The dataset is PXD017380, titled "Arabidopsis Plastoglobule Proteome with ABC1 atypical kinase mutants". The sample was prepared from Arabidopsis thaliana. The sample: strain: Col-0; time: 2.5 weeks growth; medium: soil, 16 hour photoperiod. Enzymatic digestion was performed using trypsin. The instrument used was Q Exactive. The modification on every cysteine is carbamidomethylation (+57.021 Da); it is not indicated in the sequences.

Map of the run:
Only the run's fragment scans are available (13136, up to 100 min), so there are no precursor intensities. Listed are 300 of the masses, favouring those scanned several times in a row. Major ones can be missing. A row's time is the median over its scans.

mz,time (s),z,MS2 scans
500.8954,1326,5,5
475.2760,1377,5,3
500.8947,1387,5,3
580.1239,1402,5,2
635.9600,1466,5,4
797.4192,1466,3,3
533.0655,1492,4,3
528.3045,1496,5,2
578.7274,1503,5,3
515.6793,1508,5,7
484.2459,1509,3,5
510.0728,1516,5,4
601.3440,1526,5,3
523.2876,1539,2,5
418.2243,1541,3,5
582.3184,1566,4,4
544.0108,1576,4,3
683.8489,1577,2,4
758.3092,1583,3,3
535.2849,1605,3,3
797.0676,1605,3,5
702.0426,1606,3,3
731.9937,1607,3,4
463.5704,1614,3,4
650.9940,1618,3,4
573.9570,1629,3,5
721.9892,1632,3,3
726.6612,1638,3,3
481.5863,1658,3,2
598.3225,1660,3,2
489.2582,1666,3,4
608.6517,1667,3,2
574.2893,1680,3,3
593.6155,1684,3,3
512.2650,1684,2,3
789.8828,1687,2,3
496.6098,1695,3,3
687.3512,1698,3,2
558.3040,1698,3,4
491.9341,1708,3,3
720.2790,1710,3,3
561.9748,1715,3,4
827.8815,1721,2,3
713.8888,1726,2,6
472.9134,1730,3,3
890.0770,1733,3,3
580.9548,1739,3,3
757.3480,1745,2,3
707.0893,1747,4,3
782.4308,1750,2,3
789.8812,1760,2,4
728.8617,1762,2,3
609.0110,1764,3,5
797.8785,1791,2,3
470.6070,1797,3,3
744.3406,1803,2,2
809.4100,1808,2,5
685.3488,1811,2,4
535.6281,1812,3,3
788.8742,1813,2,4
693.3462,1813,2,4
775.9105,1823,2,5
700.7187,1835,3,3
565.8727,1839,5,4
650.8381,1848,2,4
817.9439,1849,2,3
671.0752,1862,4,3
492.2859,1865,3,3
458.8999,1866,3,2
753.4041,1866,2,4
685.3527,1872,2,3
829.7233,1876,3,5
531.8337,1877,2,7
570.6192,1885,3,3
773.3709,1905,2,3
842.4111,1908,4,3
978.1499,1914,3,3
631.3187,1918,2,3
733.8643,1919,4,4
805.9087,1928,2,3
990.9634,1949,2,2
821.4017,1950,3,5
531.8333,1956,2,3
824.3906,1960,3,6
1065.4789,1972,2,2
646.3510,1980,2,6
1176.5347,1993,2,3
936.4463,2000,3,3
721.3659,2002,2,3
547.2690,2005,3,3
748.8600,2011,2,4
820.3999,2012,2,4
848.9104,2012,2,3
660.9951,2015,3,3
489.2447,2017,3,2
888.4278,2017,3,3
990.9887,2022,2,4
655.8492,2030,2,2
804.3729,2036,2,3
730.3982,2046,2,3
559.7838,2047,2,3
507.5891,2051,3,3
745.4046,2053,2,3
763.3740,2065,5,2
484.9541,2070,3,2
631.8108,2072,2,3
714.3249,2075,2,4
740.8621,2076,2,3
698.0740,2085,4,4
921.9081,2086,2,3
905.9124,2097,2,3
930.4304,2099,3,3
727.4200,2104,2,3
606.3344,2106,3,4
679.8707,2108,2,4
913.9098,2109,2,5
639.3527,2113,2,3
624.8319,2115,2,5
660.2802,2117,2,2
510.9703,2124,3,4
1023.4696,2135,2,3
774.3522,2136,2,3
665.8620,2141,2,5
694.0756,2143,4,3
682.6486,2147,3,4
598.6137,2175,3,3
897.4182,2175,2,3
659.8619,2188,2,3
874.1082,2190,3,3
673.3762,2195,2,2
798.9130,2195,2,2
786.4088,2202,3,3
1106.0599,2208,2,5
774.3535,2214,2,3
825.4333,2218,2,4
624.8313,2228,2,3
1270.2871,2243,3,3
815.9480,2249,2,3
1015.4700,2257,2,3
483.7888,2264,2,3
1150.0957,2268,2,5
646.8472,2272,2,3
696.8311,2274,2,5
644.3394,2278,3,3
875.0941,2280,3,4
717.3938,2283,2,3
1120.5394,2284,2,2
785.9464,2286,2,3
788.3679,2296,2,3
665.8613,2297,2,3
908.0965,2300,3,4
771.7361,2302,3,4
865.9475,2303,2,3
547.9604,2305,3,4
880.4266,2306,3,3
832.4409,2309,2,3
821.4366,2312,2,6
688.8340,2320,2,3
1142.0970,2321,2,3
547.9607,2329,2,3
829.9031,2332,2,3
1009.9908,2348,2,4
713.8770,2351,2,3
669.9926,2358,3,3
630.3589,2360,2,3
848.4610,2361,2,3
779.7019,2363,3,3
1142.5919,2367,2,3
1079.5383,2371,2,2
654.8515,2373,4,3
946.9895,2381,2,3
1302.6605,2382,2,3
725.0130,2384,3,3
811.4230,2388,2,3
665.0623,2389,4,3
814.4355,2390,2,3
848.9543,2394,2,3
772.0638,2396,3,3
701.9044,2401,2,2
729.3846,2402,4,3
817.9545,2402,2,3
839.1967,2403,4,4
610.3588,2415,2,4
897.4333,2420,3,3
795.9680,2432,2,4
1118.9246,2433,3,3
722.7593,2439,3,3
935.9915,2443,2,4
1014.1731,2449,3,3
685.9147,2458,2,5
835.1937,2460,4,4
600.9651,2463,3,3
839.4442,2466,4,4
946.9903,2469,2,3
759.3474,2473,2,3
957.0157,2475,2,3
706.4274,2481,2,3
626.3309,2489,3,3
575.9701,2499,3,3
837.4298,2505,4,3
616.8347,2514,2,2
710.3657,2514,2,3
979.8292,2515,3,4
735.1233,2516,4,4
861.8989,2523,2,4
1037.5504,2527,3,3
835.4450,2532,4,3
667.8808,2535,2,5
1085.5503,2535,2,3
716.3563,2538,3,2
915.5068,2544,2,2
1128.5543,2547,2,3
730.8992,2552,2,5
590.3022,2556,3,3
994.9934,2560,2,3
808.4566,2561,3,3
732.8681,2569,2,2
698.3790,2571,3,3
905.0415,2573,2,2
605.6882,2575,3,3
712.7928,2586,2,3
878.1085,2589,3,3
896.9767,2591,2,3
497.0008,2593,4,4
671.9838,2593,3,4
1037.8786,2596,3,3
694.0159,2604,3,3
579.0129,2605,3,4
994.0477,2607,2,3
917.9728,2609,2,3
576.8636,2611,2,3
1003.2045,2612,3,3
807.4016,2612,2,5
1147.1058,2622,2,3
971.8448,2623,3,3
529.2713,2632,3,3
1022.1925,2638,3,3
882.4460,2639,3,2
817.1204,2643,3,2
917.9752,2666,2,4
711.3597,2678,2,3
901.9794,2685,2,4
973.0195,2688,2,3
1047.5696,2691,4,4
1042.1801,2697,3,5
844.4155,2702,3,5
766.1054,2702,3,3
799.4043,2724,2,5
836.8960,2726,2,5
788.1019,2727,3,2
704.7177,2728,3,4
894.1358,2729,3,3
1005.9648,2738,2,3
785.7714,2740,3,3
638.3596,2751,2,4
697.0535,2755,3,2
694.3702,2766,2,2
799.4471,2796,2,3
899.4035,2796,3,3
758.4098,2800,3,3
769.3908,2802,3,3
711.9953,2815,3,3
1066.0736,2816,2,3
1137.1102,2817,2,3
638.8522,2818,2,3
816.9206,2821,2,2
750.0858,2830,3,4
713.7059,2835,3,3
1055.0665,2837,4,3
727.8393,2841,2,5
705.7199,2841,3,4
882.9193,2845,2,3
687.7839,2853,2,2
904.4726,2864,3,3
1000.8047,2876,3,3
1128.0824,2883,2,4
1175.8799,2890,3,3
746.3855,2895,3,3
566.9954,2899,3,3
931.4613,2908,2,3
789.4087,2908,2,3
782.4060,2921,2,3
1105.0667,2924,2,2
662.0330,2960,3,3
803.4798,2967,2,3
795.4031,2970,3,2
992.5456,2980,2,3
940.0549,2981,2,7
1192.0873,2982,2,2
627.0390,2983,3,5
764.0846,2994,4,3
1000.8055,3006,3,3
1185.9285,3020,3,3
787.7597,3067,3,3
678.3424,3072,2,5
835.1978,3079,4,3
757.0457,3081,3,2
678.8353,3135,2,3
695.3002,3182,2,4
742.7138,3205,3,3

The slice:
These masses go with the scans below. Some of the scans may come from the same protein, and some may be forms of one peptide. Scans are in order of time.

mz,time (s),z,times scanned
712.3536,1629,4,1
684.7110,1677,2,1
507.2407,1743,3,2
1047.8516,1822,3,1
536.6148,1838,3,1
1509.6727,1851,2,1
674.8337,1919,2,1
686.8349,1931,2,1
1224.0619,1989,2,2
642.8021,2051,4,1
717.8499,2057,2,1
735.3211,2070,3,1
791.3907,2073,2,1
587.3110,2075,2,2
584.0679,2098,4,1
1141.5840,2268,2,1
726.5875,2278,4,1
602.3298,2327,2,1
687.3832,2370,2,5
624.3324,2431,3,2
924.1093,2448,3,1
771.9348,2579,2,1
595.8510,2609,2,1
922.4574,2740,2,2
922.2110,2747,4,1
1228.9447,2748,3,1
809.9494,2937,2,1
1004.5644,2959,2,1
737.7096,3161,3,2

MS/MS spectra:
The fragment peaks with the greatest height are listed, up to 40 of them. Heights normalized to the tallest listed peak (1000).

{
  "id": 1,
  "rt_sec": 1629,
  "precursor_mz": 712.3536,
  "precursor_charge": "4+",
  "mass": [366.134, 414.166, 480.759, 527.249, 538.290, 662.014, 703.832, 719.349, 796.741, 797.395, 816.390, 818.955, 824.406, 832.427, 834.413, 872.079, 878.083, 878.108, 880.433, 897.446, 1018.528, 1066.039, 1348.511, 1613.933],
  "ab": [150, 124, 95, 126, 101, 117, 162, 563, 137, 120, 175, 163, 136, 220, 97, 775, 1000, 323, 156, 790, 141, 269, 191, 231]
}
Peak assignments: 719.35 = y6, 832.43 = y7 +I, 480.76 = y8++ +K, 538.29 = y9++ +D, 703.83 = y12++ +ESD, 824.41 = y14++ +QL, 1066.04 = y18++, 796.74 = y20+++ +EK, 878.08 = y22+++ +ED, 797.40 = b7-H2O
Best candidate: TLEDEKVQQQQLESDDKISNTNQR [90%]

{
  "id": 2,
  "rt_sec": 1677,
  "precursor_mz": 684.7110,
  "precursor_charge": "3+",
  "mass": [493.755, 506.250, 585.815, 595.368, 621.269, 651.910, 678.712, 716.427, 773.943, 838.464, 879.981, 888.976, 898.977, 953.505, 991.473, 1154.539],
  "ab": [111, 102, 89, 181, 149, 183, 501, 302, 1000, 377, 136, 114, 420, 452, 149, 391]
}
Peak assignments: 506.25 = y4, 621.27 = y5 +D, 991.47 = y9, 898.98 = y17++, 595.37 = b12++, 651.91 = b13++ +L, 716.43 = b14++ +E, 773.94 = b15++ +D, 838.46 = b16++ +E, 888.98 = b17++ +T, 953.51 = b18++ +E, 879.98 = b17-H2O++, 678.71 = prec-H2O+++
Best candidate: VRPVRPAVVSGALEDETEK [99%]

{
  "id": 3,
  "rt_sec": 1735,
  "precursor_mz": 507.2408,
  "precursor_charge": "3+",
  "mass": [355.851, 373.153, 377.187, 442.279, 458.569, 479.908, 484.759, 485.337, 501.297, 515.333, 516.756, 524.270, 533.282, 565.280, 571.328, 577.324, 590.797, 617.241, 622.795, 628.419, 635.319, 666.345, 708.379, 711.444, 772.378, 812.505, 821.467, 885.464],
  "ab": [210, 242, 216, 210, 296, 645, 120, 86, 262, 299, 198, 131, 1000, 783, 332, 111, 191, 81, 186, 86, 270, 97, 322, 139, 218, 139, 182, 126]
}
Peak assignments: 635.32 = y5, 772.38 = y6 +H, 885.46 = y7 +L, 516.76 = y8++ +M(+15.99), 565.28 = y9++ +P, 377.19 = y9+++, 622.80 = y10++ +D, 442.28 = y4-CH4SO, 708.38 = y6-CH4SO, 821.47 = y7-CH4SO, 533.28 = y9-CH4SO++, 590.80 = y10-CH4SO++, 373.15 = b3-H2O, 617.24 = b5-H2O
Best candidate: QFDPM(+15.99)LHEAIM(+15.99)R [99%]

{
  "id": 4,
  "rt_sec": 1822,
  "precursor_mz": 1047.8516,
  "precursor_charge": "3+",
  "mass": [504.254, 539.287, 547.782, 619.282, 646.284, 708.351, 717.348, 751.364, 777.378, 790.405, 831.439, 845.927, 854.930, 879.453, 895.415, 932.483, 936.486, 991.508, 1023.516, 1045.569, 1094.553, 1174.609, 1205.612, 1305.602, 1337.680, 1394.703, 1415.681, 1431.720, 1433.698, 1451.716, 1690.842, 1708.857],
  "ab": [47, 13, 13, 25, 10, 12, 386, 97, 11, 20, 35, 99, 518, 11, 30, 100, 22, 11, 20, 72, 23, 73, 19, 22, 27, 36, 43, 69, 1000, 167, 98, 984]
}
Peak assignments: none
Best candidate: unidentified

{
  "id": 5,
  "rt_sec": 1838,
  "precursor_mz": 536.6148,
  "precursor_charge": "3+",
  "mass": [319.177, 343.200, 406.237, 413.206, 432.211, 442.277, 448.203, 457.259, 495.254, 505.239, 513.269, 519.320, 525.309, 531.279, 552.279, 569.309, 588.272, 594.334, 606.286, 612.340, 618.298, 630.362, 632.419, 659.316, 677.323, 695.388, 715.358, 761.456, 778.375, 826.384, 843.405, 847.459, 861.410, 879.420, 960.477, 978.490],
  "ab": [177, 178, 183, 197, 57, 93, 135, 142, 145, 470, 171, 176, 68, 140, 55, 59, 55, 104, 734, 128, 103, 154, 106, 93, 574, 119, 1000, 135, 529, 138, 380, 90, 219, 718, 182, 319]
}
Peak assignments: 319.18 = y3 +GSR, 505.24 = y5 +GE, 606.29 = y6 +T, 677.32 = y7 +A, 778.38 = y8 +T, 879.42 = y9 +T, 978.49 = y10 +V, 531.28 = b6, 588.27 = y6-H2O, 659.32 = y7-H2O, 861.41 = y9-H2O, 960.48 = y10-H2O, 513.27 = b6-H2O, 612.34 = b7-H2O, 343.20 = VTAA internal
Best candidate: STVTAAVVTTATGEGSR [99%]

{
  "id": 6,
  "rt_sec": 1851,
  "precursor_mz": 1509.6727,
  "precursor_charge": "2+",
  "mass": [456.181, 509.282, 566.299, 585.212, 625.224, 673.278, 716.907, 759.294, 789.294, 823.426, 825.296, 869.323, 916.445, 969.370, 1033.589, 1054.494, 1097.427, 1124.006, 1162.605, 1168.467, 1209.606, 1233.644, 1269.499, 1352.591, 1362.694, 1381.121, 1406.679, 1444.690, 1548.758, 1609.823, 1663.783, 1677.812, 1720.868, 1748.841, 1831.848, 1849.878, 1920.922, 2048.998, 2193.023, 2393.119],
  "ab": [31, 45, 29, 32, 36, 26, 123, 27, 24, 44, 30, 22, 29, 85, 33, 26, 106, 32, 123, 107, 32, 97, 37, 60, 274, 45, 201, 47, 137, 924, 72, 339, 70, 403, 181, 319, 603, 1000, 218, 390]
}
Peak assignments: 625.22 = y6, 825.30 = y8 +AE, 969.37 = y10 +GS, 1097.43 = y11 +Q, 1168.47 = y12 +A, 1269.50 = y13 +T, 566.30 = b7, 823.43 = b9 +EK, 1162.61 = b12 +PLE, 1233.64 = b13 +A, 1362.69 = b14 +E, 1548.76 = b16 +GE, 1677.81 = b17 +E, 1748.84 = b18 +A, 1849.88 = b19 +T, 1920.92 = b20 +A, 2049.00 = b21 +Q, 2193.02 = b23 +GS, 2393.12 = b25 +AE, 1831.85 = b19-H2O, 916.45 = b19-H2O++, 1124.01 = b24-NH3++
Best candidate: VSAGPGPEKPLEAEGEEATAQGSAEEESSSS at M+1 [90%]

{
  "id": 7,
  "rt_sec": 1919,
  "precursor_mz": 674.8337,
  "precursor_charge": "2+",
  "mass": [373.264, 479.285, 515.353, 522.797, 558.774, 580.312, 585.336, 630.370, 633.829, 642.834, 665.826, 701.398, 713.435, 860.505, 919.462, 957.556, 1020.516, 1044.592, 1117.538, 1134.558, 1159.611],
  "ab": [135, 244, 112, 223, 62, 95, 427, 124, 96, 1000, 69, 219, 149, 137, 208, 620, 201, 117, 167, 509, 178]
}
Peak assignments: 373.26 = y3 +VVR, 585.34 = y5 +PD, 713.44 = y6 +K, 860.51 = y7 +F, 957.56 = y8 +P, 479.29 = y8++, 1044.59 = y9 +S, 522.80 = y9++, 1159.61 = y10 +D, 580.31 = y10++, 642.83 = prec-CH4SO++, 665.83 = prec-H2O++
Best candidate: (+42.01)-M(+15.99)DSPFKPDVVR [99%]

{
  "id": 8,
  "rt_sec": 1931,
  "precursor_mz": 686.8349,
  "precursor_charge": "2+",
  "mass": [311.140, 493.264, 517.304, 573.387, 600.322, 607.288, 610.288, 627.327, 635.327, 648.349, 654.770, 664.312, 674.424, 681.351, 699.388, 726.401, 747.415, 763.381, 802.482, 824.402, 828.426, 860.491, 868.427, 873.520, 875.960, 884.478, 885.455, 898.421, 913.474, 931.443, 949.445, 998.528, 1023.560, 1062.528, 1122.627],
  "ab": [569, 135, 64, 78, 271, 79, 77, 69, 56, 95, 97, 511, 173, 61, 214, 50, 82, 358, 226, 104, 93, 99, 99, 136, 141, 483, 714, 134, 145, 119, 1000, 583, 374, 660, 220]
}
Peak assignments: 607.29 = y6, 664.31 = y7 +G, 763.38 = y8 +V, 949.45 = y10 +GE, 1062.53 = y11 +L, 311.14 = b2 +FY, 610.29 = b5 +LGE, 828.43 = y9-CH4SO, 931.44 = y10-H2O, 998.53 = y11-CH4SO
Best candidate: FYLGEVGNGAAM(+15.99)K [90%]
Likely also present: TWGGRPENVNAAQTTLLAR (3+, m/z 685.70): 674.42 = y6, 802.48 = y7, 873.52 = y8, 898.42 = b8

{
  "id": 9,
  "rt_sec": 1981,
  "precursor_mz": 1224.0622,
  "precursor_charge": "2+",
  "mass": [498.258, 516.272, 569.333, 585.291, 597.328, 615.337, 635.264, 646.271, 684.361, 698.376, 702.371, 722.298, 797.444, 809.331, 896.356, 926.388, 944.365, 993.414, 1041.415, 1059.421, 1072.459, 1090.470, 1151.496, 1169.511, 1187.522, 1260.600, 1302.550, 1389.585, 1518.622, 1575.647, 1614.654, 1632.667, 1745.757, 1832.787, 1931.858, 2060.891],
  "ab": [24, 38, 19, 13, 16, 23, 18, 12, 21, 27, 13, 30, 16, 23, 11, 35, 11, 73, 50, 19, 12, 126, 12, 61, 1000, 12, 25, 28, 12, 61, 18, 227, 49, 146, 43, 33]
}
Peak assignments: 635.26 = y7, 722.30 = y8 +S, 809.33 = y9 +S, 896.36 = y10 +S, 993.41 = y11 +P, 1090.47 = y12 +P, 1187.52 = y13 +P, 1302.55 = y14 +D, 1389.59 = y15 +S, 1518.62 = y16 +E, 1575.65 = y17 +G, 1632.67 = y18 +G, 1745.76 = y19 +I, 1832.79 = y20 +S, 1931.86 = y21 +V, 2060.89 = y22 +E, 516.27 = b5, 615.34 = b6 +V, 702.37 = b7 +S, 1260.60 = b13, 1072.46 = y12-H2O, 1169.51 = y13-H2O, 1614.65 = y18-H2O, 498.26 = b5-H2O, 597.33 = b6-H2O, 684.36 = b7-H2O, 797.44 = b8-H2O
Best candidate: SSLVEVSIGGESDPPPSSSGSGGDDK [99%]

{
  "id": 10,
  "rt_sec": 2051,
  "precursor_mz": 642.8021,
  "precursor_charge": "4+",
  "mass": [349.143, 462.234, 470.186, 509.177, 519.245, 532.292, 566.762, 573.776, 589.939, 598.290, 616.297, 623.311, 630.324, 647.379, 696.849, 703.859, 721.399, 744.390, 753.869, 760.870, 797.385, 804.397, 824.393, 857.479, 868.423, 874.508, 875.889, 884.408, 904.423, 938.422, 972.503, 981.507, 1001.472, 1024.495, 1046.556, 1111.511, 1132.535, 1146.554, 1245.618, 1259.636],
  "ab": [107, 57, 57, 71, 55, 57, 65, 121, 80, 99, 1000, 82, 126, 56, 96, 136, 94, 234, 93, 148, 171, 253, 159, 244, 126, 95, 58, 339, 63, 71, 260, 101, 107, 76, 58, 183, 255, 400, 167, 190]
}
Peak assignments: none
Best candidate: not identified

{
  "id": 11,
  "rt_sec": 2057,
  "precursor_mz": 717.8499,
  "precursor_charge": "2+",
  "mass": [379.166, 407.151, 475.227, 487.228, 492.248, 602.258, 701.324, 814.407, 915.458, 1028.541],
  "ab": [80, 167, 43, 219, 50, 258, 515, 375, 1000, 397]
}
Peak assignments: 487.23 = y5, 602.26 = y6 +D, 701.32 = y7 +V, 814.41 = y8 +I, 915.46 = y9 +T, 1028.54 = y10 +I
Best candidate: GGYEITIVDASN(-17.03)GR [35%]

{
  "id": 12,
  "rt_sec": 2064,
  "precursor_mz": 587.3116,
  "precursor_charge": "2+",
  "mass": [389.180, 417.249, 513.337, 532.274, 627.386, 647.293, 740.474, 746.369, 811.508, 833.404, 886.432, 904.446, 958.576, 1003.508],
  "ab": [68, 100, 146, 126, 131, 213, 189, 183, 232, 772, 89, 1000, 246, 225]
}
Peak assignments: 417.25 = y3 +LER, 532.27 = y4 +D, 647.29 = y5 +D, 746.37 = y6 +V, 833.40 = y7 +S, 904.45 = y8 +A, 1003.51 = y9 +V, 886.43 = y8-H2O
Best candidate: GLVASVDDLER [99%]
Likely also present: TNFAINPIGVK (2+, m/z 587.34): 627.39 = y6, 740.47 = y7, 811.51 = y8, 958.58 = y9

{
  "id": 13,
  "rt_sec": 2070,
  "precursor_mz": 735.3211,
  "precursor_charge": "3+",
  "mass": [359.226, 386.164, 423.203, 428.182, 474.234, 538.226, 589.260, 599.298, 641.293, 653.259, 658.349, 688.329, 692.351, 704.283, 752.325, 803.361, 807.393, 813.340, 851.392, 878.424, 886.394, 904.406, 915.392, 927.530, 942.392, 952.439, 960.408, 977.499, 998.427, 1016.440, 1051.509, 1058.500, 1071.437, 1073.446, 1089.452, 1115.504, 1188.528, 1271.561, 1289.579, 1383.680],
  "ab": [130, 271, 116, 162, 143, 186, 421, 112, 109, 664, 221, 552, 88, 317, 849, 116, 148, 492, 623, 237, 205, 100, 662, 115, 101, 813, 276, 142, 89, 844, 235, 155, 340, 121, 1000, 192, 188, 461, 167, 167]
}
Peak assignments: 423.20 = y3 +TM(+15.99)R, 538.23 = y4 +D, 653.26 = y5 +D, 752.33 = y6 +V, 915.39 = y7 +Y, 1016.44 = y8 +T, 1115.50 = y9 +V, 386.16 = b4, 641.29 = b7 +PGT, 813.34 = b9 +GD, 960.41 = b10 +F, 1089.45 = b11 +E, 1188.53 = b12 +V, 1289.58 = b13 +T, 474.23 = y4-CH4SO, 589.26 = y5-CH4SO, 688.33 = y6-CH4SO, 851.39 = y7-CH4SO, 952.44 = y8-CH4SO, 998.43 = y8-H2O, 1051.51 = y9-CH4SO, 942.39 = b10-H2O, 1071.44 = b11-H2O, 1271.56 = b13-H2O, 428.18 = PGTGD internal
Best candidate: PSSNPGTGDFEVTYVDDTM(+15.99)R [99%]

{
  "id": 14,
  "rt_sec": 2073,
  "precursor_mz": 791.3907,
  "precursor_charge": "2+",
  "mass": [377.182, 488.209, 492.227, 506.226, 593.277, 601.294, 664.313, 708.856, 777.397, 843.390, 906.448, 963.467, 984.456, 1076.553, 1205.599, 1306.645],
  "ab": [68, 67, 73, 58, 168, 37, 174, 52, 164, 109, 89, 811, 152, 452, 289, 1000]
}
Peak assignments: 492.23 = y4, 593.28 = y5 +T, 664.31 = y6 +A, 777.40 = y7 +L, 906.45 = y8 +E, 963.47 = y9 +G, 1076.55 = y10 +I, 1205.60 = y11 +E, 1306.65 = y12 +T, 377.18 = b3 +FQT, 506.23 = b4 +E, 708.86 = y13-H2O++, 488.21 = b4-H2O, 601.29 = b5-H2O
Best candidate: FQTEIGELATEESK [99%]

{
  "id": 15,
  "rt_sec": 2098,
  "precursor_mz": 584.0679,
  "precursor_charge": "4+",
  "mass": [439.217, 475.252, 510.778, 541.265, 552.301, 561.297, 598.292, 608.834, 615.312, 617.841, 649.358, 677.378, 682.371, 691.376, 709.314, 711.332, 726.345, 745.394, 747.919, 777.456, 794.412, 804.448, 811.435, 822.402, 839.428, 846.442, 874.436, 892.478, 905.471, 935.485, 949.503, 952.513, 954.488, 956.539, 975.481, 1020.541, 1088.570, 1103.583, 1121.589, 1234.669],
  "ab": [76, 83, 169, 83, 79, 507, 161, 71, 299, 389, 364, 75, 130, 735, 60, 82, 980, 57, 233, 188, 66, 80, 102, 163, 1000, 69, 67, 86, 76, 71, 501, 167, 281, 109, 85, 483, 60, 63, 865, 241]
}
Peak assignments: 439.22 = y3 +YEK, 552.30 = y4 +L, 649.36 = y5 +P, 777.46 = y6 +K, 892.48 = y7 +D, 949.50 = y8 +G, 475.25 = y8++, 1020.54 = y9 +A, 510.78 = y9++, 1121.59 = y10 +T, 561.30 = y10++, 1234.67 = y11 +L, 617.84 = y11++, 691.38 = y12++ +F, 747.92 = y13++ +I, 541.27 = b5, 598.29 = b6 +G, 726.35 = b7 +Q, 839.43 = b8 +L, 952.51 = b9 +I, 1103.58 = y10-H2O, 608.83 = y11-H2O++, 682.37 = y12-H2O++, 709.31 = b7-NH3, 822.40 = b8-NH3, 935.49 = b9-NH3, 811.44 = a8
Best candidate: KPAEDGQLIFLTAGDKPLYEK [99%]

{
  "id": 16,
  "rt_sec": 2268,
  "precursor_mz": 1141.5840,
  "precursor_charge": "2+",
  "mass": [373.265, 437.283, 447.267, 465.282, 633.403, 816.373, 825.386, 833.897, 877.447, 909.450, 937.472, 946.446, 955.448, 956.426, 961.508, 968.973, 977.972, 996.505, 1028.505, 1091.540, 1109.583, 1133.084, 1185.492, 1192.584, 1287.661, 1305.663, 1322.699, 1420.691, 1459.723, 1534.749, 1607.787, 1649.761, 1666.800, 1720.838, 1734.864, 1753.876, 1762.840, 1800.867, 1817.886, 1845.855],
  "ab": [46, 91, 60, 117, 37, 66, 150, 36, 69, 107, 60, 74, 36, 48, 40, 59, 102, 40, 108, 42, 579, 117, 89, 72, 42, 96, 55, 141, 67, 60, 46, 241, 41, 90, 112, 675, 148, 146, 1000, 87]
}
Peak assignments: none
Best candidate: unidentified

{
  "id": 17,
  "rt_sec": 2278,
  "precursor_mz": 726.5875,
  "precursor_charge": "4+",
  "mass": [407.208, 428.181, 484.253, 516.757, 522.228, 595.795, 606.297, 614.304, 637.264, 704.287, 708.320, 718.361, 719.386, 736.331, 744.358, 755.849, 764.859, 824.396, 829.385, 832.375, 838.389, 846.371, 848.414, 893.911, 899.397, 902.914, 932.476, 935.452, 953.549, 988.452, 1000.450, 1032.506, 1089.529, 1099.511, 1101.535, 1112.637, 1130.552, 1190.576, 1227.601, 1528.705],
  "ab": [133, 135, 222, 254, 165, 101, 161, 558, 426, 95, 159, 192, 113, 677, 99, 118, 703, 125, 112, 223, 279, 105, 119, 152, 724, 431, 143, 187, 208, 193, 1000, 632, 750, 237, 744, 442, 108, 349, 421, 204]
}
Peak assignments: 407.21 = y3 +TMR, 637.26 = y5 +DD, 736.33 = y6 +V, 899.40 = y7 +Y, 1000.45 = y8 +T, 1099.51 = y9 +V, 1101.54 = b10, 1528.71 = b15, 764.86 = b15++, 838.39 = b16++ +F, 902.91 = b17++ +E, 755.85 = b15-H2O++, 829.39 = b16-H2O++, 893.91 = b17-H2O++, 428.18 = PGTGD internal
Best candidate: LPDSFRPSSNPGTGDFEVTYVDDTMR [90%]

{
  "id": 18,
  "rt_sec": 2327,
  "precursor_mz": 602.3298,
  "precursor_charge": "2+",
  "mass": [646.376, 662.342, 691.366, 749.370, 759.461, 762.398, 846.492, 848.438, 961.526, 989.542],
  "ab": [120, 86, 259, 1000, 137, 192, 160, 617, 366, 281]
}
Peak assignments: 662.34 = y6, 749.37 = y7 +S, 848.44 = y8 +V, 961.53 = y9 +L
Best candidate: ELLVSEGESIK [90%]

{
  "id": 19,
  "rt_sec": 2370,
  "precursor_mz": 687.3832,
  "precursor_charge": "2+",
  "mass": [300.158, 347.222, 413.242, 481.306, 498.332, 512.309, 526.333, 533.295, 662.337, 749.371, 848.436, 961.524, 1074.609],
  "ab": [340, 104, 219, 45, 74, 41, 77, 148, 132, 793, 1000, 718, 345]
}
Compared with scan 18, the neutral mass is about 170.11 Da heavier. Recurring here: scan 18's y6, y7, y8 and y9.
Peak assignments: 533.30 = y5, 662.34 = y6 +E, 749.37 = y7 +S, 848.44 = y8 +V, 961.52 = y9 +L, 1074.61 = y10 +L, 300.16 = b3 +GLE, 413.24 = b4 +L
Best candidate: GLELLVSEGESIK [99%]

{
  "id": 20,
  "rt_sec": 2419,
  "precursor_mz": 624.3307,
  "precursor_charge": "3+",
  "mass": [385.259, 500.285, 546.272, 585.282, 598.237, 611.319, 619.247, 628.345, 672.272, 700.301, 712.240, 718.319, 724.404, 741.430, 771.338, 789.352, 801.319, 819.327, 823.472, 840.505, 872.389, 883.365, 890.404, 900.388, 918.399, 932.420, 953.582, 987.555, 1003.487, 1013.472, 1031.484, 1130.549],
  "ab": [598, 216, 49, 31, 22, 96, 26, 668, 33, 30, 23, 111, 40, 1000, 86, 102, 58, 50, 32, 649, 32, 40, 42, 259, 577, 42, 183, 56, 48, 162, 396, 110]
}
Peak assignments: 385.26 = y3 +PLR, 500.29 = y4 +D, 628.35 = y5 +Q, 741.43 = y6 +L, 840.51 = y7 +V, 953.58 = y8 +I, 546.27 = b6, 718.32 = b8 +GD, 789.35 = b9 +A, 918.40 = b10 +E, 1031.48 = b11 +I, 1130.55 = b12 +V, 611.32 = y5-NH3, 724.40 = y6-NH3, 823.47 = y7-NH3, 585.28 = b7-H2O, 900.39 = b10-H2O, 1013.47 = b11-H2O, 890.40 = a10, 1003.49 = a11
Best candidate: VGGFGQGDAEIVLQDPLR [99%]

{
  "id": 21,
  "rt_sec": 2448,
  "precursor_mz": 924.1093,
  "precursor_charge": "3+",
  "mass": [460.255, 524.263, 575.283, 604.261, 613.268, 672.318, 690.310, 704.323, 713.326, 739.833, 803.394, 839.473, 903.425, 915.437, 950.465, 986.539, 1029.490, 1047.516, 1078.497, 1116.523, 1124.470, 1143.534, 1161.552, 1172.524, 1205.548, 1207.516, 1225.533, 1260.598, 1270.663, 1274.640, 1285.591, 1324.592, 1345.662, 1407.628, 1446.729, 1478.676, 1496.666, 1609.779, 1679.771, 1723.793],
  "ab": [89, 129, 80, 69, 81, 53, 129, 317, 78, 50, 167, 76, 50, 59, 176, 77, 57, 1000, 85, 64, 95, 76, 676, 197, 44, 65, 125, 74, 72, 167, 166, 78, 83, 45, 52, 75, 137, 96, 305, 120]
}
Peak assignments: 460.26 = y4, 575.28 = y5 +D, 690.31 = y6 +D, 803.39 = y7 +L, 950.47 = y8 +F, 1047.52 = y9 +P, 524.26 = y9++, 1161.55 = y10 +N, 1274.64 = y11 +I, 1345.66 = y12 +A, 1446.73 = y13 +T, 1124.47 = b9, 1225.53 = b10 +T, 613.27 = b10++, 1324.59 = b11 +V, 713.33 = b12++ +T, 1496.67 = b13 +A, 1609.78 = b14 +I, 1723.79 = b15 +N, 1029.49 = y9-H2O, 1143.53 = y10-H2O, 1207.52 = b10-H2O, 604.26 = b10-H2O++, 1260.60 = b11-CH4SO, 1407.63 = b12-H2O, 704.32 = b12-H2O++, 1478.68 = b13-H2O, 739.83 = b13-H2O++
Best candidate: M(+15.99)VYDEIHGYTVTAINPFLDDSTPR [98%]

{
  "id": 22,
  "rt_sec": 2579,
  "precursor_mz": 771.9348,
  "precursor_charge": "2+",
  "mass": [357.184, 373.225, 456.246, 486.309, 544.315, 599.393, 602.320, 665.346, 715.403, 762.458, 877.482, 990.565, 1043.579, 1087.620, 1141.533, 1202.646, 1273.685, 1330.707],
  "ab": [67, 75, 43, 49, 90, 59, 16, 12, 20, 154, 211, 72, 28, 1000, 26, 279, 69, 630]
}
Peak assignments: 373.23 = y3 +TPR, 486.31 = y4 +I, 599.39 = y5 +L, 762.46 = y6 +Y, 877.48 = y7 +D, 990.57 = y8 +I, 1087.62 = y9 +P, 544.32 = y9++, 1202.65 = y10 +D, 1273.69 = y11 +A, 1330.71 = y12 +G, 456.25 = b5, 602.32 = PIDYL internal, 715.40 = PIDYLI internal
Best candidate: VLGADPIDYLITPR [99%]

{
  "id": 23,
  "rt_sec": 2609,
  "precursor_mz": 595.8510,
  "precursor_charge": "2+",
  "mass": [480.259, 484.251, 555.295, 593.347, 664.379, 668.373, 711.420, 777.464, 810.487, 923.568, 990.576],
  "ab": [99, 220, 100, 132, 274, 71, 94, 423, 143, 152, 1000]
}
Peak assignments: 480.26 = y4, 593.35 = y5 +L, 664.38 = y6 +A, 777.46 = y7 +L, 990.58 = y10 +GGV
Best candidate: SIGGVLALAFSR [90%]
Likely also present: KGALNVGAVLILPEGFELAPPDR (4+, m/z 594.84): 484.25 = y4, 668.37 = y6, 711.42 = b8, 810.49 = b9, 923.57 = b10

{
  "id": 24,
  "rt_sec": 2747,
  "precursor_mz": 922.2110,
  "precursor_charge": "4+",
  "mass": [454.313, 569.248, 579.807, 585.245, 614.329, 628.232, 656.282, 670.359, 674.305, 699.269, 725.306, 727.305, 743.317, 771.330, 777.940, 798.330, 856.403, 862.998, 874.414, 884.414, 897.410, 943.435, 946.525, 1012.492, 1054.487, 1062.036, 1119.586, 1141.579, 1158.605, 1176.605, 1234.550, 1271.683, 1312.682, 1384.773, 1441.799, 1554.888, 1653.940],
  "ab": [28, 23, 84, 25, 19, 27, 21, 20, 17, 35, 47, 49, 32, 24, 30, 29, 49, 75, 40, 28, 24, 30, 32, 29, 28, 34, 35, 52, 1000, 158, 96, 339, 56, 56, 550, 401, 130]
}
Peak assignments: 946.53 = y8, 1158.61 = y10 +PD, 579.81 = y10++, 1271.68 = y11 +L, 1384.77 = y12 +L, 1441.80 = y13 +G, 1554.89 = y14 +L, 777.94 = y14++, 1653.94 = y15 +V, 863.00 = y16++ +A, 1176.61 = y21++, 674.31 = b7, 874.41 = b9 +SL, 1234.55 = b13, 1141.58 = y10-NH3, 743.32 = b8-H2O, 856.40 = b9-H2O, 943.44 = b10-H2O
Best candidate: VATEDASSLSTGDVADDYYAVLGLLPDATQEEIKK at M+1 [90%]

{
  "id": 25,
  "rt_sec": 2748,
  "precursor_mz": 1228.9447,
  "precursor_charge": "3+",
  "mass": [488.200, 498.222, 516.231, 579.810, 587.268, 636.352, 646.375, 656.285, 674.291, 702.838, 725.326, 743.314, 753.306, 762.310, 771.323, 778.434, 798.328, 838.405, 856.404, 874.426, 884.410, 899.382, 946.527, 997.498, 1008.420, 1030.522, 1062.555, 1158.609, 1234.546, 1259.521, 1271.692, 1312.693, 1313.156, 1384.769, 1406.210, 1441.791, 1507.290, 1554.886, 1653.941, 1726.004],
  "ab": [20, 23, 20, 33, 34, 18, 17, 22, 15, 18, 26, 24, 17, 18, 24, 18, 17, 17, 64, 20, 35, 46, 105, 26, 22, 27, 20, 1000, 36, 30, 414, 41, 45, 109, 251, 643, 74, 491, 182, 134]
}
Peak assignments: 646.38 = y5, 946.53 = y8 +ATQ, 1158.61 = y10 +PD, 579.81 = y10++, 1271.69 = y11 +L, 636.35 = y11++, 1384.77 = y12 +L, 1441.79 = y13 +G, 1554.89 = y14 +L, 1653.94 = y15 +V, 1406.21 = y26++, 516.23 = b5, 587.27 = b6 +A, 674.29 = b7 +S, 874.43 = b9 +SL, 1234.55 = b13, 498.22 = b5-H2O, 656.29 = b7-H2O, 743.31 = b8-H2O, 856.40 = b9-H2O, 488.20 = TQEE internal
Best candidate: VATEDASSLSTGDVADDYYAVLGLLPDATQEEIKK [90%]

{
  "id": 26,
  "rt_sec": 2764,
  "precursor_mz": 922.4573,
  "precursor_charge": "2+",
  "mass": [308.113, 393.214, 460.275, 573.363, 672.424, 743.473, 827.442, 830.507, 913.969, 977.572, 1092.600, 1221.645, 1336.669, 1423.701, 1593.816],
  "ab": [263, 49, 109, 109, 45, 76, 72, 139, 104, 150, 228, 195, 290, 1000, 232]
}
Peak assignments: 460.28 = y4, 573.36 = y5 +I, 672.42 = y6 +V, 743.47 = y7 +A, 830.51 = y8 +S, 977.57 = y9 +F, 1092.60 = y10 +D, 1221.65 = y11 +E, 1336.67 = y12 +D, 1423.70 = y13 +S, 1593.82 = y15 +GL
Best candidate: SYGLSDEDFSAVIEALK [99%]

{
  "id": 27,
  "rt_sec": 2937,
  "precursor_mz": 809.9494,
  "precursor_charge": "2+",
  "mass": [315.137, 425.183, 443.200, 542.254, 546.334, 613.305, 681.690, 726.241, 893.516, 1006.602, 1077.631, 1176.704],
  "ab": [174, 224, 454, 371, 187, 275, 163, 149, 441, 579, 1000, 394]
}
Peak assignments: 546.33 = y5, 893.52 = y8 +SFL, 1006.60 = y9 +I, 1077.63 = y10 +A, 1176.70 = y11 +V, 315.14 = b3 +(+42.01)-GSQ, 443.20 = b4 +Q, 542.25 = b5 +V, 613.31 = b6 +A, 425.18 = b4-H2O
Best candidate: (+42.01)-GSQQVAISFLTNLAK [90%]

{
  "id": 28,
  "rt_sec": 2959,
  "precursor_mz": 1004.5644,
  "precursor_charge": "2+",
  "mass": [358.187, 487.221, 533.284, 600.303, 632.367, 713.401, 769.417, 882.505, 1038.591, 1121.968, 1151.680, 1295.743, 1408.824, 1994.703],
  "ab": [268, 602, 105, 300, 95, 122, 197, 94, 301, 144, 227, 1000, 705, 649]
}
Peak assignments: 533.28 = y5, 632.37 = y6 +V, 769.42 = y7 +H, 882.51 = y8 +I, 1038.59 = y10 +GV, 1151.68 = y11 +L, 1295.74 = y13 +GS, 1408.82 = y14 +L, 487.22 = b4, 600.30 = b5 +I, 713.40 = b6 +L
Best candidate: (-17.03)-QFVEILGSLGVIHVETVGK [99%]

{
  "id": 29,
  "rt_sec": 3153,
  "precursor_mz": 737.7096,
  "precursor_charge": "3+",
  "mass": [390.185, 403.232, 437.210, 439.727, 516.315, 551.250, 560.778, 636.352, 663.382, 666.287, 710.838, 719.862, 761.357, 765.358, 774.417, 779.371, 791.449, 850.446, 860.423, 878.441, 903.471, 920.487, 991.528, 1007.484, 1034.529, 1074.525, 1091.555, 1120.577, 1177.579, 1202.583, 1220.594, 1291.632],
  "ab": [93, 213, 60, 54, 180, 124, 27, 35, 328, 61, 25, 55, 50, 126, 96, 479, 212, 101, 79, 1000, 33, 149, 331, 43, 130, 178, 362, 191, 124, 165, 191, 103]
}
Peak assignments: 403.23 = y4, 516.32 = y5 +I, 663.38 = y6 +F, 791.45 = y7 +Q, 920.49 = y8 +E, 1034.53 = y9 +N, 1091.56 = y10 +G, 1220.59 = y11 +E, 437.21 = b4, 551.25 = b5 +N, 779.37 = b7 +ID, 390.19 = b7++, 878.44 = b8 +V, 439.73 = b8++, 991.53 = b9 +L, 1120.58 = b10 +E, 560.78 = b10++, 1177.58 = b11 +G, 1291.63 = b12 +N, 710.84 = b13++ +E, 774.42 = y7-NH3, 903.47 = y8-NH3, 1074.53 = y10-NH3, 1202.58 = y11-H2O, 761.36 = b7-H2O, 860.42 = b8-H2O, 850.45 = a8
Best candidate: LGEHNIDVLEGNEQFINAAK [99%]

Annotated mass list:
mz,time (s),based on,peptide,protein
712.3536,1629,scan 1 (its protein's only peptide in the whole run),TLEDEKVQQQQLESDDKISNTNQR,MXI22.13 (rests on one peptide)
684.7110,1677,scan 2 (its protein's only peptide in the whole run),VRPVRPAVVSGALEDETEK,NDX1 (rests on one peptide)
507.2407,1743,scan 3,QFDPM(+15.99)LHEAIM(+15.99)R,GrpE protein homolog (Q9XQC7)
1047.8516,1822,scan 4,unknown,-
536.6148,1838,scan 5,STVTAAVVTTATGEGSR,At1g48610
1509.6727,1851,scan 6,VSAGPGPEKPLEAEGEEATAQGSAEEESSSS at M+1,GrpE protein homolog (Q9XQC7)
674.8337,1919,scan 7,(+42.01)-M(+15.99)DSPFKPDVVR,At3g12800
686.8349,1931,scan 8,FYLGEVGNGAAM(+15.99)K,GLYR2
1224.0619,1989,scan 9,SSLVEVSIGGESDPPPSSSGSGGDDK,PAP6
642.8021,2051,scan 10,unknown,-
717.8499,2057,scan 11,GGYEITIVDASN(-17.03)GR (only a guess),"petA, if the peptide is right"
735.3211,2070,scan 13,PSSNPGTGDFEVTYVDDTM(+15.99)R,PAP6
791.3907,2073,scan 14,FQTEIGELATEESK,IF3-2
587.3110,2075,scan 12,GLVASVDDLER,PAP6
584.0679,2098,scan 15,KPAEDGQLIFLTAGDKPLYEK,GLYR2
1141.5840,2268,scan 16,unknown,-
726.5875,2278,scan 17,LPDSFRPSSNPGTGDFEVTYVDDTMR,PAP6
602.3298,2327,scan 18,ELLVSEGESIK,petA
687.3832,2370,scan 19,GLELLVSEGESIK,petA
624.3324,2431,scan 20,VGGFGQGDAEIVLQDPLR,petA
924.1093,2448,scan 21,M(+15.99)VYDEIHGYTVTAINPFLDDSTPR,hypothetical protein (A0A178VN99)
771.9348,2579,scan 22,VLGADPIDYLITPR,TGD1
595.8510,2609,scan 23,SIGGVLALAFSR,TGD1
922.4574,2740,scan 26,SYGLSDEDFSAVIEALK,GLYR2
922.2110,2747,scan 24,VATEDASSLSTGDVADDYYAVLGLLPDATQEEIKK at M+1,hypothetical protein (A0A178VN99)
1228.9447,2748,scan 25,VATEDASSLSTGDVADDYYAVLGLLPDATQEEIKK,hypothetical protein (A0A178VN99)
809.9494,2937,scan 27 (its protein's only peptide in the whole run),(+42.01)-GSQQVAISFLTNLAK,PHB4 (rests on one peptide)
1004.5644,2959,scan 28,(-17.03)-QFVEILGSLGVIHVETVGK,GrpE protein homolog (Q9XQC7)
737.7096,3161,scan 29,LGEHNIDVLEGNEQFINAAK,"Trypsin (P00761) of Sus scrofa, a contaminant"

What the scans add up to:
- Scans 3, 6 and 28: 3 peptides of GrpE protein homolog (EMB1241, Q9XQC7). These scans cover residues 233-263 and 296-326 of its 326 residues.
- Scans 8, 15 and 26: 3 peptides of Glyoxylate/succinic semialdehyde reductase 2, chloroplastic (GLYR2, F4I907). These scans cover residues 191-211, 224-236 and 335-351 of its 358 residues.
- Scans 9, 12, 13 and 17: 4 peptides of Plastid-lipid-associated protein 6, chloroplastic (PAP6, Q9LW57). These scans cover residues 57-82, 101-111 and 244-269 of its 284 residues.
- Scans 18, 19 and 20: 3 peptides of Cytochrome f (petA, P56771). These scans cover residues 245-257 and 268-285 of its 320 residues. Scan 11 may belong here too.
- Scans 21, 24 and 25: 2 peptides of hypothetical protein (AXX17_At2g40150, A0A178VN99). These scans cover residues 60-94 and 135-158 of its 344 residues.
- Scans 22 and 23: 2 peptides of Protein TRIGALACTOSYLDIACYLGLYCEROL 1, chloroplastic (TGD1, Q8L4R0). These scans cover residues 168-179 and 216-229 of its 350 residues.